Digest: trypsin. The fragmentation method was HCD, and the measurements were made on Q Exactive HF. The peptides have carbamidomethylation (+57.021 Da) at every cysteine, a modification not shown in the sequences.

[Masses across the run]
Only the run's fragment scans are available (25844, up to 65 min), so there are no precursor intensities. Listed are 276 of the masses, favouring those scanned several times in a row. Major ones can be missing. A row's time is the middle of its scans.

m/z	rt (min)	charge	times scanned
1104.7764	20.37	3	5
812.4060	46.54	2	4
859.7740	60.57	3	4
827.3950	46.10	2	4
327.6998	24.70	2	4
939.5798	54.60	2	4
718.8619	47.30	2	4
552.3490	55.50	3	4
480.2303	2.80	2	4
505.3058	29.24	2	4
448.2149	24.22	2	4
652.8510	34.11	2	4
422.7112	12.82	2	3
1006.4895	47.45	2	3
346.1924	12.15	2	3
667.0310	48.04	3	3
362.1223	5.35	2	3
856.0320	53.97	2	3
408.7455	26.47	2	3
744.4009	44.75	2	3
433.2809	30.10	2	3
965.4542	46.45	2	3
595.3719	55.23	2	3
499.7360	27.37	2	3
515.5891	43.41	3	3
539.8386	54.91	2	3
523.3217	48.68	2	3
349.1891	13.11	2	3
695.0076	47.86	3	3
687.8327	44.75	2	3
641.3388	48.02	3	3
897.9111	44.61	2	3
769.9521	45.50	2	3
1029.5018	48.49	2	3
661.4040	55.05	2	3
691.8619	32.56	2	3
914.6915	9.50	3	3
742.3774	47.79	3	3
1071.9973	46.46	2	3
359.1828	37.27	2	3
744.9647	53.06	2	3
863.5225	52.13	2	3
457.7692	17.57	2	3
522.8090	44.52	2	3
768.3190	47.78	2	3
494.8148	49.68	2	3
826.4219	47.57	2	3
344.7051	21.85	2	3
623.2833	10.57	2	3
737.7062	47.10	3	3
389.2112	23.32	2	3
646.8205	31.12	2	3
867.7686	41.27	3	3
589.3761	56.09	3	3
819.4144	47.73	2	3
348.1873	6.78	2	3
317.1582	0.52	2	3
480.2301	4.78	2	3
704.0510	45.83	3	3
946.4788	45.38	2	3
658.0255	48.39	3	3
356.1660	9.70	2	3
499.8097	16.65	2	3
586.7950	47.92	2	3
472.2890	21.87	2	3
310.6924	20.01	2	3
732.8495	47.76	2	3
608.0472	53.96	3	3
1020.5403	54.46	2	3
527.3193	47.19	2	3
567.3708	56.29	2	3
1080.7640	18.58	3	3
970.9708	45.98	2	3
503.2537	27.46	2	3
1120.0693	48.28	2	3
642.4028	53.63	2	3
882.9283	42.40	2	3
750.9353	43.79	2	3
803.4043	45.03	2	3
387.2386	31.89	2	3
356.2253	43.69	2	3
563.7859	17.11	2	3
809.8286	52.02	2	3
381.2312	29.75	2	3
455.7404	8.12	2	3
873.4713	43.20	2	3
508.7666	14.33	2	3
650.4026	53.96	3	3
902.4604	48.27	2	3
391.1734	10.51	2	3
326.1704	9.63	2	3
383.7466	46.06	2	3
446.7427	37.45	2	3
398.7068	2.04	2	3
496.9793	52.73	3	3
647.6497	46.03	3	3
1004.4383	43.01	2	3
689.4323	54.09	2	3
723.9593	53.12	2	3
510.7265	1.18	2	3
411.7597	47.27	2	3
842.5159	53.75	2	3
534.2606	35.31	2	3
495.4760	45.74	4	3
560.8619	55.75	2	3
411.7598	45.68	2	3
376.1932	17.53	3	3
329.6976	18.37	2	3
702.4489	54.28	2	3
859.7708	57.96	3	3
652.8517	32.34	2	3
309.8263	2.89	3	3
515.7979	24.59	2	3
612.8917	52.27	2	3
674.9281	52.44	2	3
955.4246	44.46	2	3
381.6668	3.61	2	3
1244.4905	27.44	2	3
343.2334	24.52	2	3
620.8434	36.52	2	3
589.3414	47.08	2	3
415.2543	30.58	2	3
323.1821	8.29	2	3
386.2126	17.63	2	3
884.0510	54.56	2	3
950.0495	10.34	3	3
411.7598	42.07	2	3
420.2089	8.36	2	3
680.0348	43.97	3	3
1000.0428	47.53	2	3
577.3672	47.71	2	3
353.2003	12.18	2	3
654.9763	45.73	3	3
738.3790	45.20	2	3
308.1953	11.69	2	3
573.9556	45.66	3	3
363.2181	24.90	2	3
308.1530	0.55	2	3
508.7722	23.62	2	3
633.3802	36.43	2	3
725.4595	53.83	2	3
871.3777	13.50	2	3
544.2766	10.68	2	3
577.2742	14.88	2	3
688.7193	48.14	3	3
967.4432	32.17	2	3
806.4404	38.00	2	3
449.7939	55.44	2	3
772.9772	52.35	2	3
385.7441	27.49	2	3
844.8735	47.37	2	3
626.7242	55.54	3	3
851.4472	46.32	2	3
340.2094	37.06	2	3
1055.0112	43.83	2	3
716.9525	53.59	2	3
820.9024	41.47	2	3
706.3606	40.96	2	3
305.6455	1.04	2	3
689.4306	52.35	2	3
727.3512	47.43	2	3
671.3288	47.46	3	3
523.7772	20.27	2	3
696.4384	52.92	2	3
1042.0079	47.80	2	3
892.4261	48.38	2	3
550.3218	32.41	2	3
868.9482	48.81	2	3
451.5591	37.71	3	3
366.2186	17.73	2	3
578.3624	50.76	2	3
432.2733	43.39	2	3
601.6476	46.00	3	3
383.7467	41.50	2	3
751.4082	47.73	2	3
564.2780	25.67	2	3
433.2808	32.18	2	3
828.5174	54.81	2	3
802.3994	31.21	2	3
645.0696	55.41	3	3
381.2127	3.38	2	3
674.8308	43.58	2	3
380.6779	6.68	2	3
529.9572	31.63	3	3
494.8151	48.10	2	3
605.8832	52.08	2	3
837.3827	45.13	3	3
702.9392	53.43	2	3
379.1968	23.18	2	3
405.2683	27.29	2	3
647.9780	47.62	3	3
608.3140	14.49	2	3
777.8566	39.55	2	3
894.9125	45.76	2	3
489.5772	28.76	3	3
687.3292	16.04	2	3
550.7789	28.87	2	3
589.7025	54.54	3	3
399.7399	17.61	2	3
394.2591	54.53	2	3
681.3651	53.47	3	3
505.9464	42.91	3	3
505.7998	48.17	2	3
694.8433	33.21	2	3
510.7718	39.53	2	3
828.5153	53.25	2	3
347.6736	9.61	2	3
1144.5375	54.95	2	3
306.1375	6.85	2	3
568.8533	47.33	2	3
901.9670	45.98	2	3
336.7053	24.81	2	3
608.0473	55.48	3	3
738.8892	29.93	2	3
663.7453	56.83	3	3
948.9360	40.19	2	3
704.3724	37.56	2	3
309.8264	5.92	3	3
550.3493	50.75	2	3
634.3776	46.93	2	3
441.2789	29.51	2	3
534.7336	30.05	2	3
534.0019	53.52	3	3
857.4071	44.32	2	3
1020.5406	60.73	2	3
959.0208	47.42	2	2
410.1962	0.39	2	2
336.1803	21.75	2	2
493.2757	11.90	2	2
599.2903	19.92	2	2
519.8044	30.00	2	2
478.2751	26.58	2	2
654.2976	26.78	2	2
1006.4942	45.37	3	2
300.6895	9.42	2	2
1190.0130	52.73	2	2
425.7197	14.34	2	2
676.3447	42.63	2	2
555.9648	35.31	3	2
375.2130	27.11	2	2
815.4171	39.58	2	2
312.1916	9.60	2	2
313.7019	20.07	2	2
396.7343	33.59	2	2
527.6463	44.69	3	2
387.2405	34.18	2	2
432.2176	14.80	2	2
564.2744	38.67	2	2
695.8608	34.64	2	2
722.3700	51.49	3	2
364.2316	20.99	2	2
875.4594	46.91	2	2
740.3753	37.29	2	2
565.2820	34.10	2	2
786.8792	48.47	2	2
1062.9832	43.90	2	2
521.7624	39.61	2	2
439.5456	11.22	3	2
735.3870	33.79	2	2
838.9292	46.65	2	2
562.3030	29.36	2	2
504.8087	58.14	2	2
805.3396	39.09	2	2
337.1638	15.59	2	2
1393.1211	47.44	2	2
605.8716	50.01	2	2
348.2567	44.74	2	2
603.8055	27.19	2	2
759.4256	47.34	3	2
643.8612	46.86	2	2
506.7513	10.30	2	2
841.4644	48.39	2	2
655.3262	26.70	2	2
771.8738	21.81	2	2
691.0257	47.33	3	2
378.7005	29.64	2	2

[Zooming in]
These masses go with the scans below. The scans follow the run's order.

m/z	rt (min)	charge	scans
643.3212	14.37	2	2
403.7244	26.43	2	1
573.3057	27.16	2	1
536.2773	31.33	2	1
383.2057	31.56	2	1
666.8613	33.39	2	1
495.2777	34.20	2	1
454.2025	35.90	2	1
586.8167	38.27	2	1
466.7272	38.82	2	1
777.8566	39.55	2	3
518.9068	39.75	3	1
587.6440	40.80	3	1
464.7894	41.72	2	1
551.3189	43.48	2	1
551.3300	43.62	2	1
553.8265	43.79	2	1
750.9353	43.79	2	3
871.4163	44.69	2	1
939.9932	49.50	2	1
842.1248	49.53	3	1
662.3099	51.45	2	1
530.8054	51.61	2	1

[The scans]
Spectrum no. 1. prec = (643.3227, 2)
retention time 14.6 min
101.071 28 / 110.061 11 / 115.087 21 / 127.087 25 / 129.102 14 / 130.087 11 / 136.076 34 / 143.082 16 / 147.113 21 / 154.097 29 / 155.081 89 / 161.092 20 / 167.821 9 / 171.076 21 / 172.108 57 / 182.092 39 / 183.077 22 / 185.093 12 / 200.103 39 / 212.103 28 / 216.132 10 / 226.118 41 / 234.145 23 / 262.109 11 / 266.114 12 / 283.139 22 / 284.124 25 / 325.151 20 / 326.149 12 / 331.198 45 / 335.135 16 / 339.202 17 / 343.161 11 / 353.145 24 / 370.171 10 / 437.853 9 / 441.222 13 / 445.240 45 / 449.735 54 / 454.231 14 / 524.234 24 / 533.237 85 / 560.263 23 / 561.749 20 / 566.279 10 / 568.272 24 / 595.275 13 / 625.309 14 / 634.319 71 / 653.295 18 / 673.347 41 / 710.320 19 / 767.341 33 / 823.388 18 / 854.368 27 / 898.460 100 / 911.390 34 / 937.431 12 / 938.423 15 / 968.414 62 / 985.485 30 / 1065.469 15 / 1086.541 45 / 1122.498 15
Marked peaks: 147.113 y1 +K; 234.145 y2 +S; 331.198 y3 +P; 445.240 y4 +N; 560.263 y5 +D; 673.347 y6 +L; 898.460 y8 +PQ; 449.735 y8^2; 985.485 y9 +S; 1086.541 y10 +T; 200.103 b2 +QA; 129.102 y1-18; 130.087 y1-17; 216.132 y2-18; 441.222 y8-17^2; 182.092 b2-18; 183.077 b2-17; 283.139 b3-18; 284.124 b3-17; 370.171 b4-18; 595.275 b6-18; 823.388 b8-18; 937.431 b9-18; 938.423 b9-17; 1122.498 b11-17; 101.071 a1; 172.108 a2; 634.319 precursor-18^2; 185.093 int(SP); 212.103 int(NP); 226.118 int(PQ); 339.202 int(PQL); 343.161 int(LDN); 454.231 int(PQLD); 568.272 int(PQLDN)
Top candidate: QATSPQLDNPSK (confident)

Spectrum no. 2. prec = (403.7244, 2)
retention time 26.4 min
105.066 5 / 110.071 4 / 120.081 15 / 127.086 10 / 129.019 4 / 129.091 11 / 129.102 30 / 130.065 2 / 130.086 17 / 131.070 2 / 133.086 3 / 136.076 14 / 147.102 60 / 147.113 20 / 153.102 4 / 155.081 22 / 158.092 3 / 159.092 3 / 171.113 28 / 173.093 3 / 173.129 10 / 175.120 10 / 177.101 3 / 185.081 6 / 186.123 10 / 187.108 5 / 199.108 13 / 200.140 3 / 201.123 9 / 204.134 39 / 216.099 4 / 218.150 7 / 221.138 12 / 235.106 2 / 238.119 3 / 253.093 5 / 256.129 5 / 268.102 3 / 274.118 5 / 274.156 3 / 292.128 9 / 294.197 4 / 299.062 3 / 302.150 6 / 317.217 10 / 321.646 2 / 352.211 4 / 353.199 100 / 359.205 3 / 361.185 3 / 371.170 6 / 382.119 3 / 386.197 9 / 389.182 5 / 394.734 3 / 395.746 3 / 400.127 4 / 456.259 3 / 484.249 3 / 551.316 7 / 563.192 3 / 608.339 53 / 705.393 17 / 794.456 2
Marked peaks: 147.113 y1 +K; 204.134 y2 +G; 317.217 y3 +I; 551.316 y5 +FS; 608.339 y6 +G; 705.393 y7 +P; 353.199 y7^2; 199.108 b2 +TP; 256.129 b3 +G; 129.102 y1-18; 130.086 y1-17; 186.123 y2-18; 187.108 y2-17; 238.119 b3-18; 171.113 a2; 127.086 int(PG-28); 155.081 int(PG); 173.129 int(SI-28); 201.123 int(SI); 235.106 int(FS); 274.118 int(GFS-18); 292.128 int(GFS); 302.150 int(PGF); 389.182 int(PGFS); 120.081 Imm-F
Top candidate: TPGFSIGK (confident)

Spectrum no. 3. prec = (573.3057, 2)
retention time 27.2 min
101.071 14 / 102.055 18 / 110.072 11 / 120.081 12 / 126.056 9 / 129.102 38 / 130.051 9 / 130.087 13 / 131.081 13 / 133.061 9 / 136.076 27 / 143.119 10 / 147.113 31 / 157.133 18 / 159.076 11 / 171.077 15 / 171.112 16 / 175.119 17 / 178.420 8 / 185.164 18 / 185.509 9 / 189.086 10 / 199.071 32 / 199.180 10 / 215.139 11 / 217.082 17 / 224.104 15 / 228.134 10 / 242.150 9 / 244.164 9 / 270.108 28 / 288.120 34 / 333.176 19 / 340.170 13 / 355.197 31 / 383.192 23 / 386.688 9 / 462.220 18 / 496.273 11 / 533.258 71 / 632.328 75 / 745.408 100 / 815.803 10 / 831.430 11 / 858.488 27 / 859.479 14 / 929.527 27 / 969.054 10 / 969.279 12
Marked peaks: 147.113 y1 +K; 333.176 y3 +GE; 462.220 y4 +E; 533.258 y5 +A; 632.328 y6 +V; 745.408 y7 +L; 858.488 y8 +I; 929.527 y9 +A; 217.082 b2 +ES; 288.120 b3 +A; 129.102 y1-18; 130.087 y1-17; 199.071 b2-18; 270.108 b3-18; 383.192 b4-18; 496.273 b5-18; 102.055 a1; 189.086 a2; 131.081 int(SA-28); 143.119 int(VA-28); 159.076 int(SA); 171.112 int(VA)
Top candidate: ESAILVAEGEK (confident)

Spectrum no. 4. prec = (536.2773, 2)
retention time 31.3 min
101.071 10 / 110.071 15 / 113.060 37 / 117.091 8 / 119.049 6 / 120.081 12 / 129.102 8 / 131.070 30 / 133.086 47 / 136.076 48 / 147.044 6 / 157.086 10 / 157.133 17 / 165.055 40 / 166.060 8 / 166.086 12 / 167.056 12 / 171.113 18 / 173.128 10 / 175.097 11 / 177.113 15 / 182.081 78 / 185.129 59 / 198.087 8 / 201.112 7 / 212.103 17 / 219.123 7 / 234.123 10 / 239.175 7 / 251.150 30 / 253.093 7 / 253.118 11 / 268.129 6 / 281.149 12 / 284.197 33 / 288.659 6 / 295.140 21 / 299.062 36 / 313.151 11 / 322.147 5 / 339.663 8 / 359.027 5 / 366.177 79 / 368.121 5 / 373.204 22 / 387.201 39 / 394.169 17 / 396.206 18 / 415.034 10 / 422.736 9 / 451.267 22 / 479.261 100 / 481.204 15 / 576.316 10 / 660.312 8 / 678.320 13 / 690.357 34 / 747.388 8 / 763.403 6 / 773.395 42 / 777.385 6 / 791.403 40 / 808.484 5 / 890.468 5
Marked peaks: 182.081 y1 +Y; 281.149 y2 +V; 251.150 b2 +LH; 366.177 b3 +D; 479.261 b4 +I; 576.316 b5 +P; 288.659 b5^2; 690.357 b6 +N; 791.403 b7 +T; 396.206 b7^2; 890.468 b8 +V; 773.395 b7-18; 387.201 b7-18^2; 451.267 a4; 212.103 int(PN); 253.093 int(HD); 295.140 int(PNT-18); 313.151 int(PNT); 110.071 Imm-H; 136.076 Imm-Y
Top candidate: LHDIPNTVY (confident)

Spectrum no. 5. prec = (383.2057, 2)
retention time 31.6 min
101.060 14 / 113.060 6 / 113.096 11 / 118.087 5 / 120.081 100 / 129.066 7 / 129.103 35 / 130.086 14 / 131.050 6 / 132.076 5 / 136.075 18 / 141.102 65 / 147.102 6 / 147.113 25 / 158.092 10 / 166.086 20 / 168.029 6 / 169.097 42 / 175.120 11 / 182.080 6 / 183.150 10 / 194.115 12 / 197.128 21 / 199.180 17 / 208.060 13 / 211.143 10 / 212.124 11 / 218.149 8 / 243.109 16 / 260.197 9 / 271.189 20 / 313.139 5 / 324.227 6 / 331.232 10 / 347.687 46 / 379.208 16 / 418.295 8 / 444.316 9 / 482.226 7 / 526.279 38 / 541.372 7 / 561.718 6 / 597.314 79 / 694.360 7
Marked peaks: 175.120 y1 +R; 379.208 y3 +GF; 526.279 y4 +F; 597.314 y5 +A; 694.360 y6 +P; 347.687 y6^2; 169.097 b2 +AP; 158.092 y1-17; 141.102 a2; 120.081 Imm-F
Top candidate: APAFGFR (confident)

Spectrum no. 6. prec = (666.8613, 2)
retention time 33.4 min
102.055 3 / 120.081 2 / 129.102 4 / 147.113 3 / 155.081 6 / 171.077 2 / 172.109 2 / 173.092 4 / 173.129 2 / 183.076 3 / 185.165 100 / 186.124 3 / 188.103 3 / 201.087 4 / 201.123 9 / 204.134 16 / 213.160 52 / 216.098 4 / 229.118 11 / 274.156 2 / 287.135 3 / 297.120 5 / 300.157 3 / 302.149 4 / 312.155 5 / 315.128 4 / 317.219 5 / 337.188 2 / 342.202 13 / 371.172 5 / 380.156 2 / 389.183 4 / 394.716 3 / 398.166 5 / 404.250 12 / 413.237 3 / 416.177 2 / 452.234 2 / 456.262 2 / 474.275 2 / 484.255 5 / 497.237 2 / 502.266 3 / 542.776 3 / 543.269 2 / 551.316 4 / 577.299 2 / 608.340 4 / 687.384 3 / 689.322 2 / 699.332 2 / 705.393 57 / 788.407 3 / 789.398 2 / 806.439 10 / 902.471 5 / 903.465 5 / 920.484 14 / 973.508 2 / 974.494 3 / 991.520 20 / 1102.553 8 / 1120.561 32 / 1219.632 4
Relative to scan 2, the neutral mass is about 526.27 Da heavier. Recurring here: that scan's y1, y2, y3, y5, y6 and y7.
Marked peaks: 147.113 y1 +K; 204.134 y2 +G; 317.219 y3 +I; 404.250 y4 +S; 551.316 y5 +F; 608.340 y6 +G; 705.393 y7 +P; 806.439 y8 +T; 920.484 y9 +N; 991.520 y10 +A; 1120.561 y11 +E; 1219.632 y12 +V; 213.160 b2 +IV; 342.202 b3 +E; 413.237 b4 +A; 129.102 y1-18; 186.124 y2-18; 687.384 y7-18; 394.716 y8-18^2; 902.471 y9-18; 903.465 y9-17; 452.234 y9-17^2; 973.508 y10-18; 974.494 y10-17; 1102.553 y11-18; 185.165 a2; 155.081 int(PG); 173.092 int(EA-28); 173.129 int(SI-28); 183.076 int(EA-18); 188.103 int(NT-28); 201.087 int(EA); 201.123 int(SI); 216.098 int(NT); 229.118 int(VE); 287.135 int(ANT); 297.120 int(EAN-18); 300.157 int(VEA); 302.149 int(PGF); 315.128 int(EAN); 389.183 int(PGFS); 416.177 int(EANT); 502.266 int(PGFSI); 102.055 Imm-E; 120.081 Imm-F
Top candidate: IVEANTPGFSIGK (confident)

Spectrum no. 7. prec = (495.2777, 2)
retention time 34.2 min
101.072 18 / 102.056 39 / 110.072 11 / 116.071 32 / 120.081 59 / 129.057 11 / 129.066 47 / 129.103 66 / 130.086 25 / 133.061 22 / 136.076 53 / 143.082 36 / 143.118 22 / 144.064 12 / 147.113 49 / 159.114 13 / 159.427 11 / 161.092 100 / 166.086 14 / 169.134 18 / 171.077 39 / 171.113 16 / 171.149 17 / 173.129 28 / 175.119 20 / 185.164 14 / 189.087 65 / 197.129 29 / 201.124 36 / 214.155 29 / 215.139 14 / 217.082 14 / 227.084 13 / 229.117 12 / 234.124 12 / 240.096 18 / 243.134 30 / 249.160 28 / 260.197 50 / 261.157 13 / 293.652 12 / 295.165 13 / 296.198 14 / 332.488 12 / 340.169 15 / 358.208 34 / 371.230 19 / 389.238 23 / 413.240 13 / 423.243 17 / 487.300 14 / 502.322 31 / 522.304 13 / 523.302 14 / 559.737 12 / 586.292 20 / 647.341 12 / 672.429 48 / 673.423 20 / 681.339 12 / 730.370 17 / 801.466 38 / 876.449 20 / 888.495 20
Marked peaks: 147.113 y1 +K; 260.197 y2 +L; 389.238 y3 +E; 502.322 y4 +L; 672.429 y6 +GI; 801.466 y7 +E; 888.495 y8 +S; 189.087 b2 +TS; 730.370 b7; 129.103 y1-18; 130.086 y1-17; 371.230 y3-18; 171.077 b2-18; 161.092 a2; 413.240 int(EGIL); 102.056 Imm-E
Top candidate: TSEGILELK (confident)

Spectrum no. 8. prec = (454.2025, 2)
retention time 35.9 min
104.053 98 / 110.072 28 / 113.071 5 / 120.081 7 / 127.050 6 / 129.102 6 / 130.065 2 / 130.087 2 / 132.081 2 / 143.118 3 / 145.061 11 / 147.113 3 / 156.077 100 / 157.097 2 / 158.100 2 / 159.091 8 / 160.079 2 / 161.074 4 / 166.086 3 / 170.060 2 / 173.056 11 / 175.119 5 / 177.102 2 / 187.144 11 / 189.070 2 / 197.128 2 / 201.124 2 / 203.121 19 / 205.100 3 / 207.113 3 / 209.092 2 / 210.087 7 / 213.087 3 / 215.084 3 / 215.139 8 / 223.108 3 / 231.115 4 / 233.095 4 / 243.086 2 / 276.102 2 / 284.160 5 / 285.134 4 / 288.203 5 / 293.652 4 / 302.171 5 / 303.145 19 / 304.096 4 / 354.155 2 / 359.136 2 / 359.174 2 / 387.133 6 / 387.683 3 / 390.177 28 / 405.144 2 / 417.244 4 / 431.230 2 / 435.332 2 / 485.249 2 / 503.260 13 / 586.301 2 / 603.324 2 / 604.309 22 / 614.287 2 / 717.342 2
Marked peaks: 156.077 y1 +H; 303.145 y2 +F; 390.177 y3 +S; 503.260 y4 +I; 604.309 y5 +T; 173.056 b2 +DG; 304.096 b3 +M; 405.144 b4 +T; 285.134 y2-18; 485.249 y4-18; 586.301 y5-18; 293.652 y5-18^2; 717.342 y6-18; 359.174 y6-18^2; 387.683 y7-18^2; 387.133 b4-18; 145.061 a2; 276.102 a3; 161.074 int(GM-28); 187.144 int(TI-28); 189.070 int(GM); 197.128 int(TI-18); 201.124 int(IS); 205.100 int(MT-28); 215.084 int(MT-18); 215.139 int(TI); 233.095 int(MT); 284.160 int(TIS-18); 302.171 int(TIS); 104.053 Imm-M; 110.072 Imm-H; 120.081 Imm-F
Top candidate: DGMTISFH (confident)

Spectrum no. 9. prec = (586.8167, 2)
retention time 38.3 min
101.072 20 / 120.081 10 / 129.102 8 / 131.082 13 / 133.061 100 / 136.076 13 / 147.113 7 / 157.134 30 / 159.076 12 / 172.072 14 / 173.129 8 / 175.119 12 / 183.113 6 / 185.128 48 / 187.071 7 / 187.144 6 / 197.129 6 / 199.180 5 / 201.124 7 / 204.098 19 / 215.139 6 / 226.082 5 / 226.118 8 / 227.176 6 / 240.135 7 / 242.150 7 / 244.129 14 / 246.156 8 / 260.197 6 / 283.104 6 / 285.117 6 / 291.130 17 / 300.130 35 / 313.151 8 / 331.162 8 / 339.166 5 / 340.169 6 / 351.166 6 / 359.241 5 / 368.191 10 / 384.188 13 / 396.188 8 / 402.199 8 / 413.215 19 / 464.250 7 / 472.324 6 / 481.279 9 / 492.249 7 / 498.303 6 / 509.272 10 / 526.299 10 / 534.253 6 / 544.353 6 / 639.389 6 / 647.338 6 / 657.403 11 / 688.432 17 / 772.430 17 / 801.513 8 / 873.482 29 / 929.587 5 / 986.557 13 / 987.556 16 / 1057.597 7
Marked peaks: 133.061 y1 +N; 204.098 y2 +A; 291.130 y3 +S; 534.253 y6 +SGV; 647.338 y7 +I; 172.072 b2 +GN; 300.130 b3 +Q; 413.215 b4 +L; 526.299 b5 +L; 639.389 b6 +I; 187.071 y2-17; 283.104 b3-17; 396.188 b4-17; 509.272 b5-17; 498.303 a5; 226.118 int(SGV-18); 244.129 int(SGV); 331.162 int(SGVS); 101.072 Imm-Q
Top candidate: GNQLLISGVSAN (confident)

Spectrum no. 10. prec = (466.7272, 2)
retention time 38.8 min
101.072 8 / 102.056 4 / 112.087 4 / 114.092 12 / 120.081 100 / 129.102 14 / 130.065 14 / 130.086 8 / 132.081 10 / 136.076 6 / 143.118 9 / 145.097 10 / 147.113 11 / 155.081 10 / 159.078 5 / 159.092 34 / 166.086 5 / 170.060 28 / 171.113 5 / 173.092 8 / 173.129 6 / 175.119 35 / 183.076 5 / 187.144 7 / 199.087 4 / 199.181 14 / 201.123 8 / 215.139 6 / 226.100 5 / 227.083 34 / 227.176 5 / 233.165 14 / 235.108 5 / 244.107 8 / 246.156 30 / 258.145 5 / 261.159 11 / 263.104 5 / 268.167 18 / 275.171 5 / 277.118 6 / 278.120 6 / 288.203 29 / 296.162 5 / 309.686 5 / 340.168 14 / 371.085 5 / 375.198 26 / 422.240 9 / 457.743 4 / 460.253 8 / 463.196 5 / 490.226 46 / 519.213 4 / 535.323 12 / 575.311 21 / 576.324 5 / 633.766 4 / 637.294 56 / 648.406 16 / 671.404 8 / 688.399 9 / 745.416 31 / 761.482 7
Marked peaks: 175.119 y1 +R; 246.156 y2 +A; 375.198 y3 +E; 490.226 y4 +D; 637.294 y5 +F; 183.076 b2 +[Gln->pyro-Glu]-QA; 296.162 b3 +I; 155.081 a2; 268.167 a3; 101.072 Imm-Q; 102.056 Imm-E; 112.087 Imm-R-17; 120.081 Imm-F
Top candidate: [Gln->pyro-Glu]-QAIFDEAR (confident)

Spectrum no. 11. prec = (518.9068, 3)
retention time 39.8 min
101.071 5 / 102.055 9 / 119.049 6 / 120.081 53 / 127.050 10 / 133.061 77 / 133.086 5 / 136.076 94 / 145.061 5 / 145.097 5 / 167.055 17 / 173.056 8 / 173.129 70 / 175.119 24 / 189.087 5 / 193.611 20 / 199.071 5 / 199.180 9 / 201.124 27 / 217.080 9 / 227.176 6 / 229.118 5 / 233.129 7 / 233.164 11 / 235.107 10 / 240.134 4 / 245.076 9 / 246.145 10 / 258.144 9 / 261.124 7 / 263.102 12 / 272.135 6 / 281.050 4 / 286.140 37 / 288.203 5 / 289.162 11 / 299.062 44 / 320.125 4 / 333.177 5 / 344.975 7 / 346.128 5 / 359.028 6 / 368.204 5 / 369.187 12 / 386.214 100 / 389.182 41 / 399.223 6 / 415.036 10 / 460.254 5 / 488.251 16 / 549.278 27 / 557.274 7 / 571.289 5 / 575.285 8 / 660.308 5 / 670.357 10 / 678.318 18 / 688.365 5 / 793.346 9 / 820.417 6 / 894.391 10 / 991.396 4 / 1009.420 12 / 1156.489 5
Marked peaks: 175.119 y1 +R; 289.162 y2 +N; 386.214 y3 +P; 193.611 y3^2; 549.278 y4 +Y; 678.318 y5 +E; 793.346 y6 +D; 894.391 y7 +T; 1009.420 y8 +D; 1156.489 y9 +F; 173.056 b2 +GD; 286.140 b3 +I; 399.223 b4 +I; 272.135 y2-17; 368.204 y3-18; 369.187 y3-17; 660.308 y5-18; 145.061 a2; 258.144 a3; 189.087 int(DT-28); 199.071 int(DT-18); 199.180 int(II-28); 201.124 int(DI-28); 217.080 int(DT); 227.176 int(II); 229.118 int(DI); 233.129 int(YP-28); 235.107 int(FD-28); 245.076 int(DE); 261.124 int(YP); 263.102 int(FD); 102.055 Imm-E; 120.081 Imm-F; 136.076 Imm-Y
Top candidate: GDIIFDTDEYPNR (confident)

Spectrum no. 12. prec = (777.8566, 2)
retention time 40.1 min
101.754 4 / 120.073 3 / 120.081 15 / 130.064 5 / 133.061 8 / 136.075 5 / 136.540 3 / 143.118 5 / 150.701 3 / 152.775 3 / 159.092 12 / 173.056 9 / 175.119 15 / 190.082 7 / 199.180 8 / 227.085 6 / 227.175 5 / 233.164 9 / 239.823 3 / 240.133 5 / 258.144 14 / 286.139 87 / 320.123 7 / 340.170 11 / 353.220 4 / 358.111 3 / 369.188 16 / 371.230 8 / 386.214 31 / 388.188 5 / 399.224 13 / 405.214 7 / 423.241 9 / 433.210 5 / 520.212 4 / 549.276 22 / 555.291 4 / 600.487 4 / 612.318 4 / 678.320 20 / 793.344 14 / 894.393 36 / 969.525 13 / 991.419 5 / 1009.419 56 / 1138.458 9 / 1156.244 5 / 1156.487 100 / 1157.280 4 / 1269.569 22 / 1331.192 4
Same neutral mass as scan 11, at another charge and at about the same time. The peaks in common include that scan's y1, y3, y4, y5, y6, y7, y8 and y9.
Marked peaks: 175.119 y1 +R; 386.214 y3 +PN; 549.276 y4 +Y; 678.320 y5 +E; 793.344 y6 +D; 894.393 y7 +T; 1009.419 y8 +D; 1156.487 y9 +F; 1269.569 y10 +I; 173.056 b2 +GD; 286.139 b3 +I; 399.224 b4 +I; 369.188 y3-17; 991.419 y8-18; 258.144 a3; 371.230 a4; 199.180 int(II-28); 227.175 int(II); 120.081 Imm-F; 136.075 Imm-Y
Top candidate: GDIIFDTDEYPNR (confident)

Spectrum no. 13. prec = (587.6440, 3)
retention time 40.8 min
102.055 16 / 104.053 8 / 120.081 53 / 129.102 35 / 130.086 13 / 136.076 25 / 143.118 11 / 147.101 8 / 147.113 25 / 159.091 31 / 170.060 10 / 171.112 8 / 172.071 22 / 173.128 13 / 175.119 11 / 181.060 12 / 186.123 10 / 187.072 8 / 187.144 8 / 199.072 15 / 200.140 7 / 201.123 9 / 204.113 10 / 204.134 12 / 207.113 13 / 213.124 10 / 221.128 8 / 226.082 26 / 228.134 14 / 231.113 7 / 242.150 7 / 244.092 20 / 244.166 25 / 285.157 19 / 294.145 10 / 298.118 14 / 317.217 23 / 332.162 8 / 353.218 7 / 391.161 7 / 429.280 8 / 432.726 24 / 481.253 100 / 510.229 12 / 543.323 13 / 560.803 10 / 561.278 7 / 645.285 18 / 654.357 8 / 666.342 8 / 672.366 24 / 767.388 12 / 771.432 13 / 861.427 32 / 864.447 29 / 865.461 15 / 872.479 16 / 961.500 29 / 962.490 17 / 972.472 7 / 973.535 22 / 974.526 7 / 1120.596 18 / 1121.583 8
Marked peaks: 147.113 y1 +K; 244.166 y2 +P; 429.280 y4 +GK; 543.323 y5 +N; 672.366 y6 +E; 771.432 y7 +V; 872.479 y8 +T; 973.535 y9 +T; 1120.596 y10 +F; 560.803 y10^2; 244.092 b2 +EN; 129.102 y1-18; 130.086 y1-17; 654.357 y6-18; 226.082 b2-18; 510.229 b5-18; 972.472 b9-18; 102.055 a1; 285.157 int(LNG); 120.081 Imm-F
Top candidate: ENLNGIFTTVENGKPK (confident)

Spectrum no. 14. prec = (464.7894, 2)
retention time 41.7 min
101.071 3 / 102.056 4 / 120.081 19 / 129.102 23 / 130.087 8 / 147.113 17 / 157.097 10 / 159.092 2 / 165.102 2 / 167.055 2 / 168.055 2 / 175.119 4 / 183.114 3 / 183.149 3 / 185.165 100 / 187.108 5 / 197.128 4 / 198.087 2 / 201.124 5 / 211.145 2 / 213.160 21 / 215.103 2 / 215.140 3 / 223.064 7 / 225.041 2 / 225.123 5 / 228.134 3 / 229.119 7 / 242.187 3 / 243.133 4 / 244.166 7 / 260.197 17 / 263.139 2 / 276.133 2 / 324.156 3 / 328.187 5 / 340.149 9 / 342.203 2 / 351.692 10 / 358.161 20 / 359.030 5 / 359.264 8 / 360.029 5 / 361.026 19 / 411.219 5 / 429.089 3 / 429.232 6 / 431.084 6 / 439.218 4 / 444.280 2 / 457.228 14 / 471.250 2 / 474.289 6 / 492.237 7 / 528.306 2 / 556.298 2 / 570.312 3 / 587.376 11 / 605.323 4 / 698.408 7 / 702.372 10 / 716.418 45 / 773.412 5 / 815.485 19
Marked peaks: 147.113 y1 +K; 260.197 y2 +L; 359.264 y3 +V; 474.289 y4 +D; 587.376 y5 +L; 716.418 y6 +E; 815.485 y7 +V; 213.160 b2 +LV; 342.203 b3 +E; 570.312 b5 +LD; 129.102 y1-18; 130.087 y1-17; 242.187 y2-18; 698.408 y6-18; 185.165 a2; 187.108 int(DV-28); 201.124 int(VE-28); 215.103 int(DV); 215.140 int(EL-28); 225.123 int(EL-18); 229.119 int(VE); 243.133 int(EL); 328.187 int(LDV); 340.149 int(ELD-18); 358.161 int(ELD); 457.228 int(VELD); 102.056 Imm-E
Top candidate: LVELDVLK (confident)

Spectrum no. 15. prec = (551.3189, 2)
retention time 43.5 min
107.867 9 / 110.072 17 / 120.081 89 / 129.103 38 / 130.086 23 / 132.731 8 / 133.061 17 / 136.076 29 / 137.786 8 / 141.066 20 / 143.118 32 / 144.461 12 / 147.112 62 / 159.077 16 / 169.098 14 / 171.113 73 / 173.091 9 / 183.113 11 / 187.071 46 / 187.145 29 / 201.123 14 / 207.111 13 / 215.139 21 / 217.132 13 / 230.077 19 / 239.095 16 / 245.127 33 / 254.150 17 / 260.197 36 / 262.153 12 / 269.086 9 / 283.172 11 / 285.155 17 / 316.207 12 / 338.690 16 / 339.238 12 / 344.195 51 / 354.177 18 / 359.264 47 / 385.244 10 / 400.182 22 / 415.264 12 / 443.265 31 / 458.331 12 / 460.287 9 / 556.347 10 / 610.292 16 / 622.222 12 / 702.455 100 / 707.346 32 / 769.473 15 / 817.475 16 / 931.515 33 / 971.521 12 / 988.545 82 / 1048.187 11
Marked peaks: 147.112 y1 +K; 260.197 y2 +L; 359.264 y3 +V; 458.331 y4 +V; 702.455 y6 +PF; 817.475 y7 +D; 931.515 y8 +N; 988.545 y9 +G; 171.113 b2 +IG; 285.155 b3 +N; 400.182 b4 +D; 129.103 y1-18; 130.086 y1-17; 971.521 y9-17; 143.118 a2; 217.132 int(PF-28); 230.077 int(ND); 245.127 int(PF); 344.195 int(PFV); 443.265 int(PFVV); 556.347 int(PFVVL); 120.081 Imm-F
Top candidate: IGNDPFVVLK (confident)

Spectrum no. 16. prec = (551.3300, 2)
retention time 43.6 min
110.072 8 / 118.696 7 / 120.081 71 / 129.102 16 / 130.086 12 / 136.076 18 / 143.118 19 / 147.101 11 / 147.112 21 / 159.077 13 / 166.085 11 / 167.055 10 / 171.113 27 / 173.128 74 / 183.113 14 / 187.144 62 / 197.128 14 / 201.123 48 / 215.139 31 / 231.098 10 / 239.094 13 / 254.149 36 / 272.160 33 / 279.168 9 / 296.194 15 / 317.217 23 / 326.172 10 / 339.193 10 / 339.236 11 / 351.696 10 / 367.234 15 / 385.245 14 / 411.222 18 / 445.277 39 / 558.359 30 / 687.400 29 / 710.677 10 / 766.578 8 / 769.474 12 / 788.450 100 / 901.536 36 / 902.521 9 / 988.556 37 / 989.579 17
Marked peaks: 147.112 y1 +K; 317.217 y3 +GL; 445.277 y5 +GA; 558.359 y6 +I; 687.400 y7 +E; 788.450 y8 +T; 901.536 y9 +I; 988.556 y10 +S; 201.123 b2 +LS; 129.102 y1-18; 130.086 y1-17; 183.113 b2-18; 296.194 b3-18; 173.128 a2; 143.118 int(IG-28); 171.113 int(IG); 187.144 int(IT-28); 197.128 int(IT-18); 215.139 int(IT); 231.098 int(TE)
Top candidate: LSITEIGAGLK (confident)

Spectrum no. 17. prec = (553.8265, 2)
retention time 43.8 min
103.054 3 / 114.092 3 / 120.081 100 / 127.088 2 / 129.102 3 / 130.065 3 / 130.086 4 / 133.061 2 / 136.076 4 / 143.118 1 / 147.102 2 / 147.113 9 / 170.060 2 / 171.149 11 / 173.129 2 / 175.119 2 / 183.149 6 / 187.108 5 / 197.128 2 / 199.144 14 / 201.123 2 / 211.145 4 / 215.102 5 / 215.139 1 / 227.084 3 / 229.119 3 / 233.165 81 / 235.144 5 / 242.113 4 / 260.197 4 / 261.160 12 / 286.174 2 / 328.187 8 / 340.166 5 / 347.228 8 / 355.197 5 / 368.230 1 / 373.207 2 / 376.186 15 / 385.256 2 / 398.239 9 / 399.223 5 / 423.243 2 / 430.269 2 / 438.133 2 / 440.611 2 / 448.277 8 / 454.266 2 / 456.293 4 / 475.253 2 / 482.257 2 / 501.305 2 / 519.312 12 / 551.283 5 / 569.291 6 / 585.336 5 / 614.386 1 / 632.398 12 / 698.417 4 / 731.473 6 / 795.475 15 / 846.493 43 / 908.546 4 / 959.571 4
Marked peaks: 147.113 y1 +K; 260.197 y2 +I; 347.228 y3 +S; 448.277 y4 +T; 519.312 y5 +A; 632.398 y6 +I; 731.473 y7 +V; 846.493 y8 +D; 959.571 y9 +I; 261.160 b2 +FI; 376.186 b3 +D; 475.253 b4 +V; 129.102 y1-18; 130.086 y1-17; 430.269 y4-18; 501.305 y5-18; 614.386 y6-18; 233.165 a2; 173.129 int(SI-28); 187.108 int(DV-28); 201.123 int(SI); 215.102 int(DV); 229.119 int(ID); 286.174 int(IAT); 328.187 int(IDV); 373.207 int(IATS); 399.223 int(DVIA); 120.081 Imm-F
Top candidate: FIDVIATSIK (confident)
Further peaks fit a co-eluting peptide: VVLPIEAPIR, charge 2, m/z 553.85; its peaks: 175.119 y1; 199.144 b2; 385.256 y3; 456.293 y4; 585.336 y5; 698.417 y6; 795.475 y7

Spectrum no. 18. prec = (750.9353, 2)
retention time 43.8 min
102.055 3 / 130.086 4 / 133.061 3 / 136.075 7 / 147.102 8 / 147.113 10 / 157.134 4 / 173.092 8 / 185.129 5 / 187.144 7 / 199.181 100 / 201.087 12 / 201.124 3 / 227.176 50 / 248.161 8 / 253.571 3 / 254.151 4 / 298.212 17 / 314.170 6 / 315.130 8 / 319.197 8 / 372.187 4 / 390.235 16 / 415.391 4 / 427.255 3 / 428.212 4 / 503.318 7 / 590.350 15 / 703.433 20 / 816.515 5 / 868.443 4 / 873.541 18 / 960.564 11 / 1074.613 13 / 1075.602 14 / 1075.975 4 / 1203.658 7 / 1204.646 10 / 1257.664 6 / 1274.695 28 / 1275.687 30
Marked peaks: 147.113 y1 +K; 248.161 y2 +T; 319.197 y3 +A; 390.235 y4 +A; 503.318 y5 +I; 590.350 y6 +S; 703.433 y7 +L; 816.515 y8 +I; 873.541 y9 +G; 960.564 y10 +S; 1074.613 y11 +N; 1203.658 y12 +E; 1274.695 y13 +A; 227.176 b2 +II; 298.212 b3 +A; 427.255 b4 +E; 130.086 y1-17; 1257.664 y13-17; 199.181 a2; 157.134 int(IA-28); 173.092 int(AT); 185.129 int(IA); 201.087 int(AE); 201.124 int(LS); 314.170 int(IAE); 315.130 int(AEN); 372.187 int(NSGI); 428.212 int(IAEN); 102.055 Imm-E; 1275.687 y13 isotope
Top candidate: IIAENSGILSIAATK (confident)

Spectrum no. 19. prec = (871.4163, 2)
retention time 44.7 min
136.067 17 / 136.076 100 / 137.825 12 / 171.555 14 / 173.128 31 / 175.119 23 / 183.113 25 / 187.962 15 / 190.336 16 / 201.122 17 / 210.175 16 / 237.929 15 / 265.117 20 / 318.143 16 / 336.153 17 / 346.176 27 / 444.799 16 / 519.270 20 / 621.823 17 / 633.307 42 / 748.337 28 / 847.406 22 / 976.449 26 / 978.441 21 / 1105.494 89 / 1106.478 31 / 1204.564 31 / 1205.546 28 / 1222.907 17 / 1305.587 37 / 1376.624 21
Marked peaks: none made
Top candidate: unknown

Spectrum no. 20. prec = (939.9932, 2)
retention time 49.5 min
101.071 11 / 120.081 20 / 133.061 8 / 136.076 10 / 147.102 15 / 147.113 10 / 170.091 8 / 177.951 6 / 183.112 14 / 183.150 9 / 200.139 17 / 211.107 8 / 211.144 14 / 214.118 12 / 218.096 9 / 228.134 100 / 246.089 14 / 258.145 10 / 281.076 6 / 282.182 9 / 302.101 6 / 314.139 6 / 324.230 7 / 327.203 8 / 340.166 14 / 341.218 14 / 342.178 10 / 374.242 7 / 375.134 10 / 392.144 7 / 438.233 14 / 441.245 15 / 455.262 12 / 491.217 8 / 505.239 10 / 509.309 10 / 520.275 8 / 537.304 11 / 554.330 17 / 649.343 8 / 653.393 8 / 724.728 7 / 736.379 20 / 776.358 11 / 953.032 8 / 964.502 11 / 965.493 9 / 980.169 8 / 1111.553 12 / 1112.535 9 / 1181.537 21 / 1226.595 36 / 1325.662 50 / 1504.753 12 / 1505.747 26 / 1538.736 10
Marked peaks: 147.113 y1 +K; 374.242 y3 +VQ; 649.343 y6 +TSS; 736.379 y7 +S; 964.502 y9 +EV; 1111.553 y10 +F; 1226.595 y11 +D; 1325.662 y12 +V; 228.134 b2 +LN; 341.218 b3 +L; 455.262 b4 +N; 554.330 b5 +V; 653.393 b6 +V; 1505.747 b14; 258.145 y2-17; 211.107 b2-17; 438.233 b4-17; 537.304 b5-17; 200.139 a2; 214.118 int(NV); 327.203 int(LNV); 342.178 int(NLN); 392.144 int(DFE); 441.245 int(NLNV); 491.217 int(VDFE); 101.071 Imm-Q; 120.081 Imm-F
Top candidate: LNLNVVDFEVSTSSVQK (confident)

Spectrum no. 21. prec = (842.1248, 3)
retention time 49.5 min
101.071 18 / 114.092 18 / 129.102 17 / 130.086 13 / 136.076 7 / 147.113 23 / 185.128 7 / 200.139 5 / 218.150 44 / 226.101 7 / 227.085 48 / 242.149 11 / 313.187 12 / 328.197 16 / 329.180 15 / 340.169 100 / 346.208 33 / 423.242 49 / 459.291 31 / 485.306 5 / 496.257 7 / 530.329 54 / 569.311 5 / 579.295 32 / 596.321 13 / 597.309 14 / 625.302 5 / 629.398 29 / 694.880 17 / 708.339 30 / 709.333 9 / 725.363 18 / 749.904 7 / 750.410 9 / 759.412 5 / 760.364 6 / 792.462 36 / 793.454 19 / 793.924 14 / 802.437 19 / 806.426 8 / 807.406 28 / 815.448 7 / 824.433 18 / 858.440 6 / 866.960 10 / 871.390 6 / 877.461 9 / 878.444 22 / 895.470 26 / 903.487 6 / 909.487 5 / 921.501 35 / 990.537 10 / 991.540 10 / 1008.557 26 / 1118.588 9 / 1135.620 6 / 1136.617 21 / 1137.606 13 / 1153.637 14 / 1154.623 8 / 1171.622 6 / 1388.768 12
Marked peaks: none made
Top candidate: no confident match

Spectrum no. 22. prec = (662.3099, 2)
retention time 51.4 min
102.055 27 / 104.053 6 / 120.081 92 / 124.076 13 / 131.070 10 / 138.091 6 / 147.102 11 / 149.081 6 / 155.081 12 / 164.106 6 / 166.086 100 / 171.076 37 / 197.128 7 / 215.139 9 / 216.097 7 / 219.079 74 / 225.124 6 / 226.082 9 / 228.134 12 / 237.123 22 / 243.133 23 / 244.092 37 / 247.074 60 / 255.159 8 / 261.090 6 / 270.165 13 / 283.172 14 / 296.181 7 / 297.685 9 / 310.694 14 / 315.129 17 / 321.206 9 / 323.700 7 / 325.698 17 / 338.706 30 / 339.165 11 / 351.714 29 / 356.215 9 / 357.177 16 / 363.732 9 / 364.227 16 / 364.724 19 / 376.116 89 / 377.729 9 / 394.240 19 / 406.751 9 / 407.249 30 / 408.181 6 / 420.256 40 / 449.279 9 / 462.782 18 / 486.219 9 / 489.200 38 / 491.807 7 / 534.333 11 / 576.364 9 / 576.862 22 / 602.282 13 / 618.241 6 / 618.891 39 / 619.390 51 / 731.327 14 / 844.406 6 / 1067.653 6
Marked peaks: 166.086 y1 +F; 237.123 y2 +A; 247.074 b2 +DM; 376.116 b3 +E; 489.200 b4 +L; 602.282 b5 +I; 731.327 b6 +E; 844.406 b7 +L; 219.079 a2; 315.129 int(NEA); 339.165 int(ELN-18); 356.215 int(ELI); 357.177 int(ELN); 486.219 int(ELNE); 102.055 Imm-E; 104.053 Imm-M; 120.081 Imm-F
Top candidate: DMELIELNEAF (confident)

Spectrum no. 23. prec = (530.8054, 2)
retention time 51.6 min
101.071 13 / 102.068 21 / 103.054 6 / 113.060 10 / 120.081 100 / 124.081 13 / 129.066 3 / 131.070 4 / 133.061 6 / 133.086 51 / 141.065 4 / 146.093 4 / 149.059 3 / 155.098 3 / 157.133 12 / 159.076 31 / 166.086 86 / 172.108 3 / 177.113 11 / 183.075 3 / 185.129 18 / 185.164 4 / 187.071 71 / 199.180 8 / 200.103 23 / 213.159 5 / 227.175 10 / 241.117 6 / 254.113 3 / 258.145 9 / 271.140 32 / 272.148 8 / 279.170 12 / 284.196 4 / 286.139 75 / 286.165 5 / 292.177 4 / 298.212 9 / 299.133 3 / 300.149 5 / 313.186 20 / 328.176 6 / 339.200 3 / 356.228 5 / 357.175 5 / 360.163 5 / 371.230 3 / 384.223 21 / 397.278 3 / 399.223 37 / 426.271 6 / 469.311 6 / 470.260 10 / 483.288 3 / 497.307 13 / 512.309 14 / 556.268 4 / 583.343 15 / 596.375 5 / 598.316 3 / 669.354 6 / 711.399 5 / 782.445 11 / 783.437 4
Marked peaks: 166.086 y1 +F; 279.170 y2 +L; 187.071 b2 +DA; 286.139 b3 +V; 399.223 b4 +I; 512.309 b5 +I; 583.343 b6 +A; 711.399 b7 +Q; 782.445 b8 +A; 159.076 a2; 258.145 a3; 371.230 a4; 157.133 int(IA-28); 172.108 int(AQ-28); 185.129 int(IA); 185.164 int(VI-28); 199.180 int(II-28); 200.103 int(AQ); 213.159 int(VI); 227.175 int(II); 271.140 int(AQA); 284.196 int(AVI); 298.212 int(IIA); 313.186 int(IAQ); 384.223 int(IAQA); 397.278 int(AVII); 426.271 int(IIAQ); 101.071 Imm-Q; 120.081 Imm-F
Top candidate: DAVIIAQALF (confident)

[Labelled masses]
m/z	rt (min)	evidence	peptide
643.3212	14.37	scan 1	QATSPQLDNPSK
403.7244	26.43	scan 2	TPGFSIGK
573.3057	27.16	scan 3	ESAILVAEGEK
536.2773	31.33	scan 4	LHDIPNTVY
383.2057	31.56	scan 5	APAFGFR
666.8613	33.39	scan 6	IVEANTPGFSIGK
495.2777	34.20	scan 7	TSEGILELK
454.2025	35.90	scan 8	DGMTISFH
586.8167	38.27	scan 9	GNQLLISGVSAN
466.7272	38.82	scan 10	[Gln->pyro-Glu]-QAIFDEAR
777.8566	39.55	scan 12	GDIIFDTDEYPNR
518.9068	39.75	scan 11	GDIIFDTDEYPNR
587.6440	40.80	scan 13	ENLNGIFTTVENGKPK
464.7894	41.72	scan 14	LVELDVLK
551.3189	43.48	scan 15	IGNDPFVVLK
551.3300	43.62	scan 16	LSITEIGAGLK
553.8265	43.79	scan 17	FIDVIATSIK
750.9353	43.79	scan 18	IIAENSGILSIAATK
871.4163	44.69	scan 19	no label
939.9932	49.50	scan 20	LNLNVVDFEVSTSSVQK
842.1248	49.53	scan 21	no label
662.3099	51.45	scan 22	DMELIELNEAF
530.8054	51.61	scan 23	DAVIIAQALF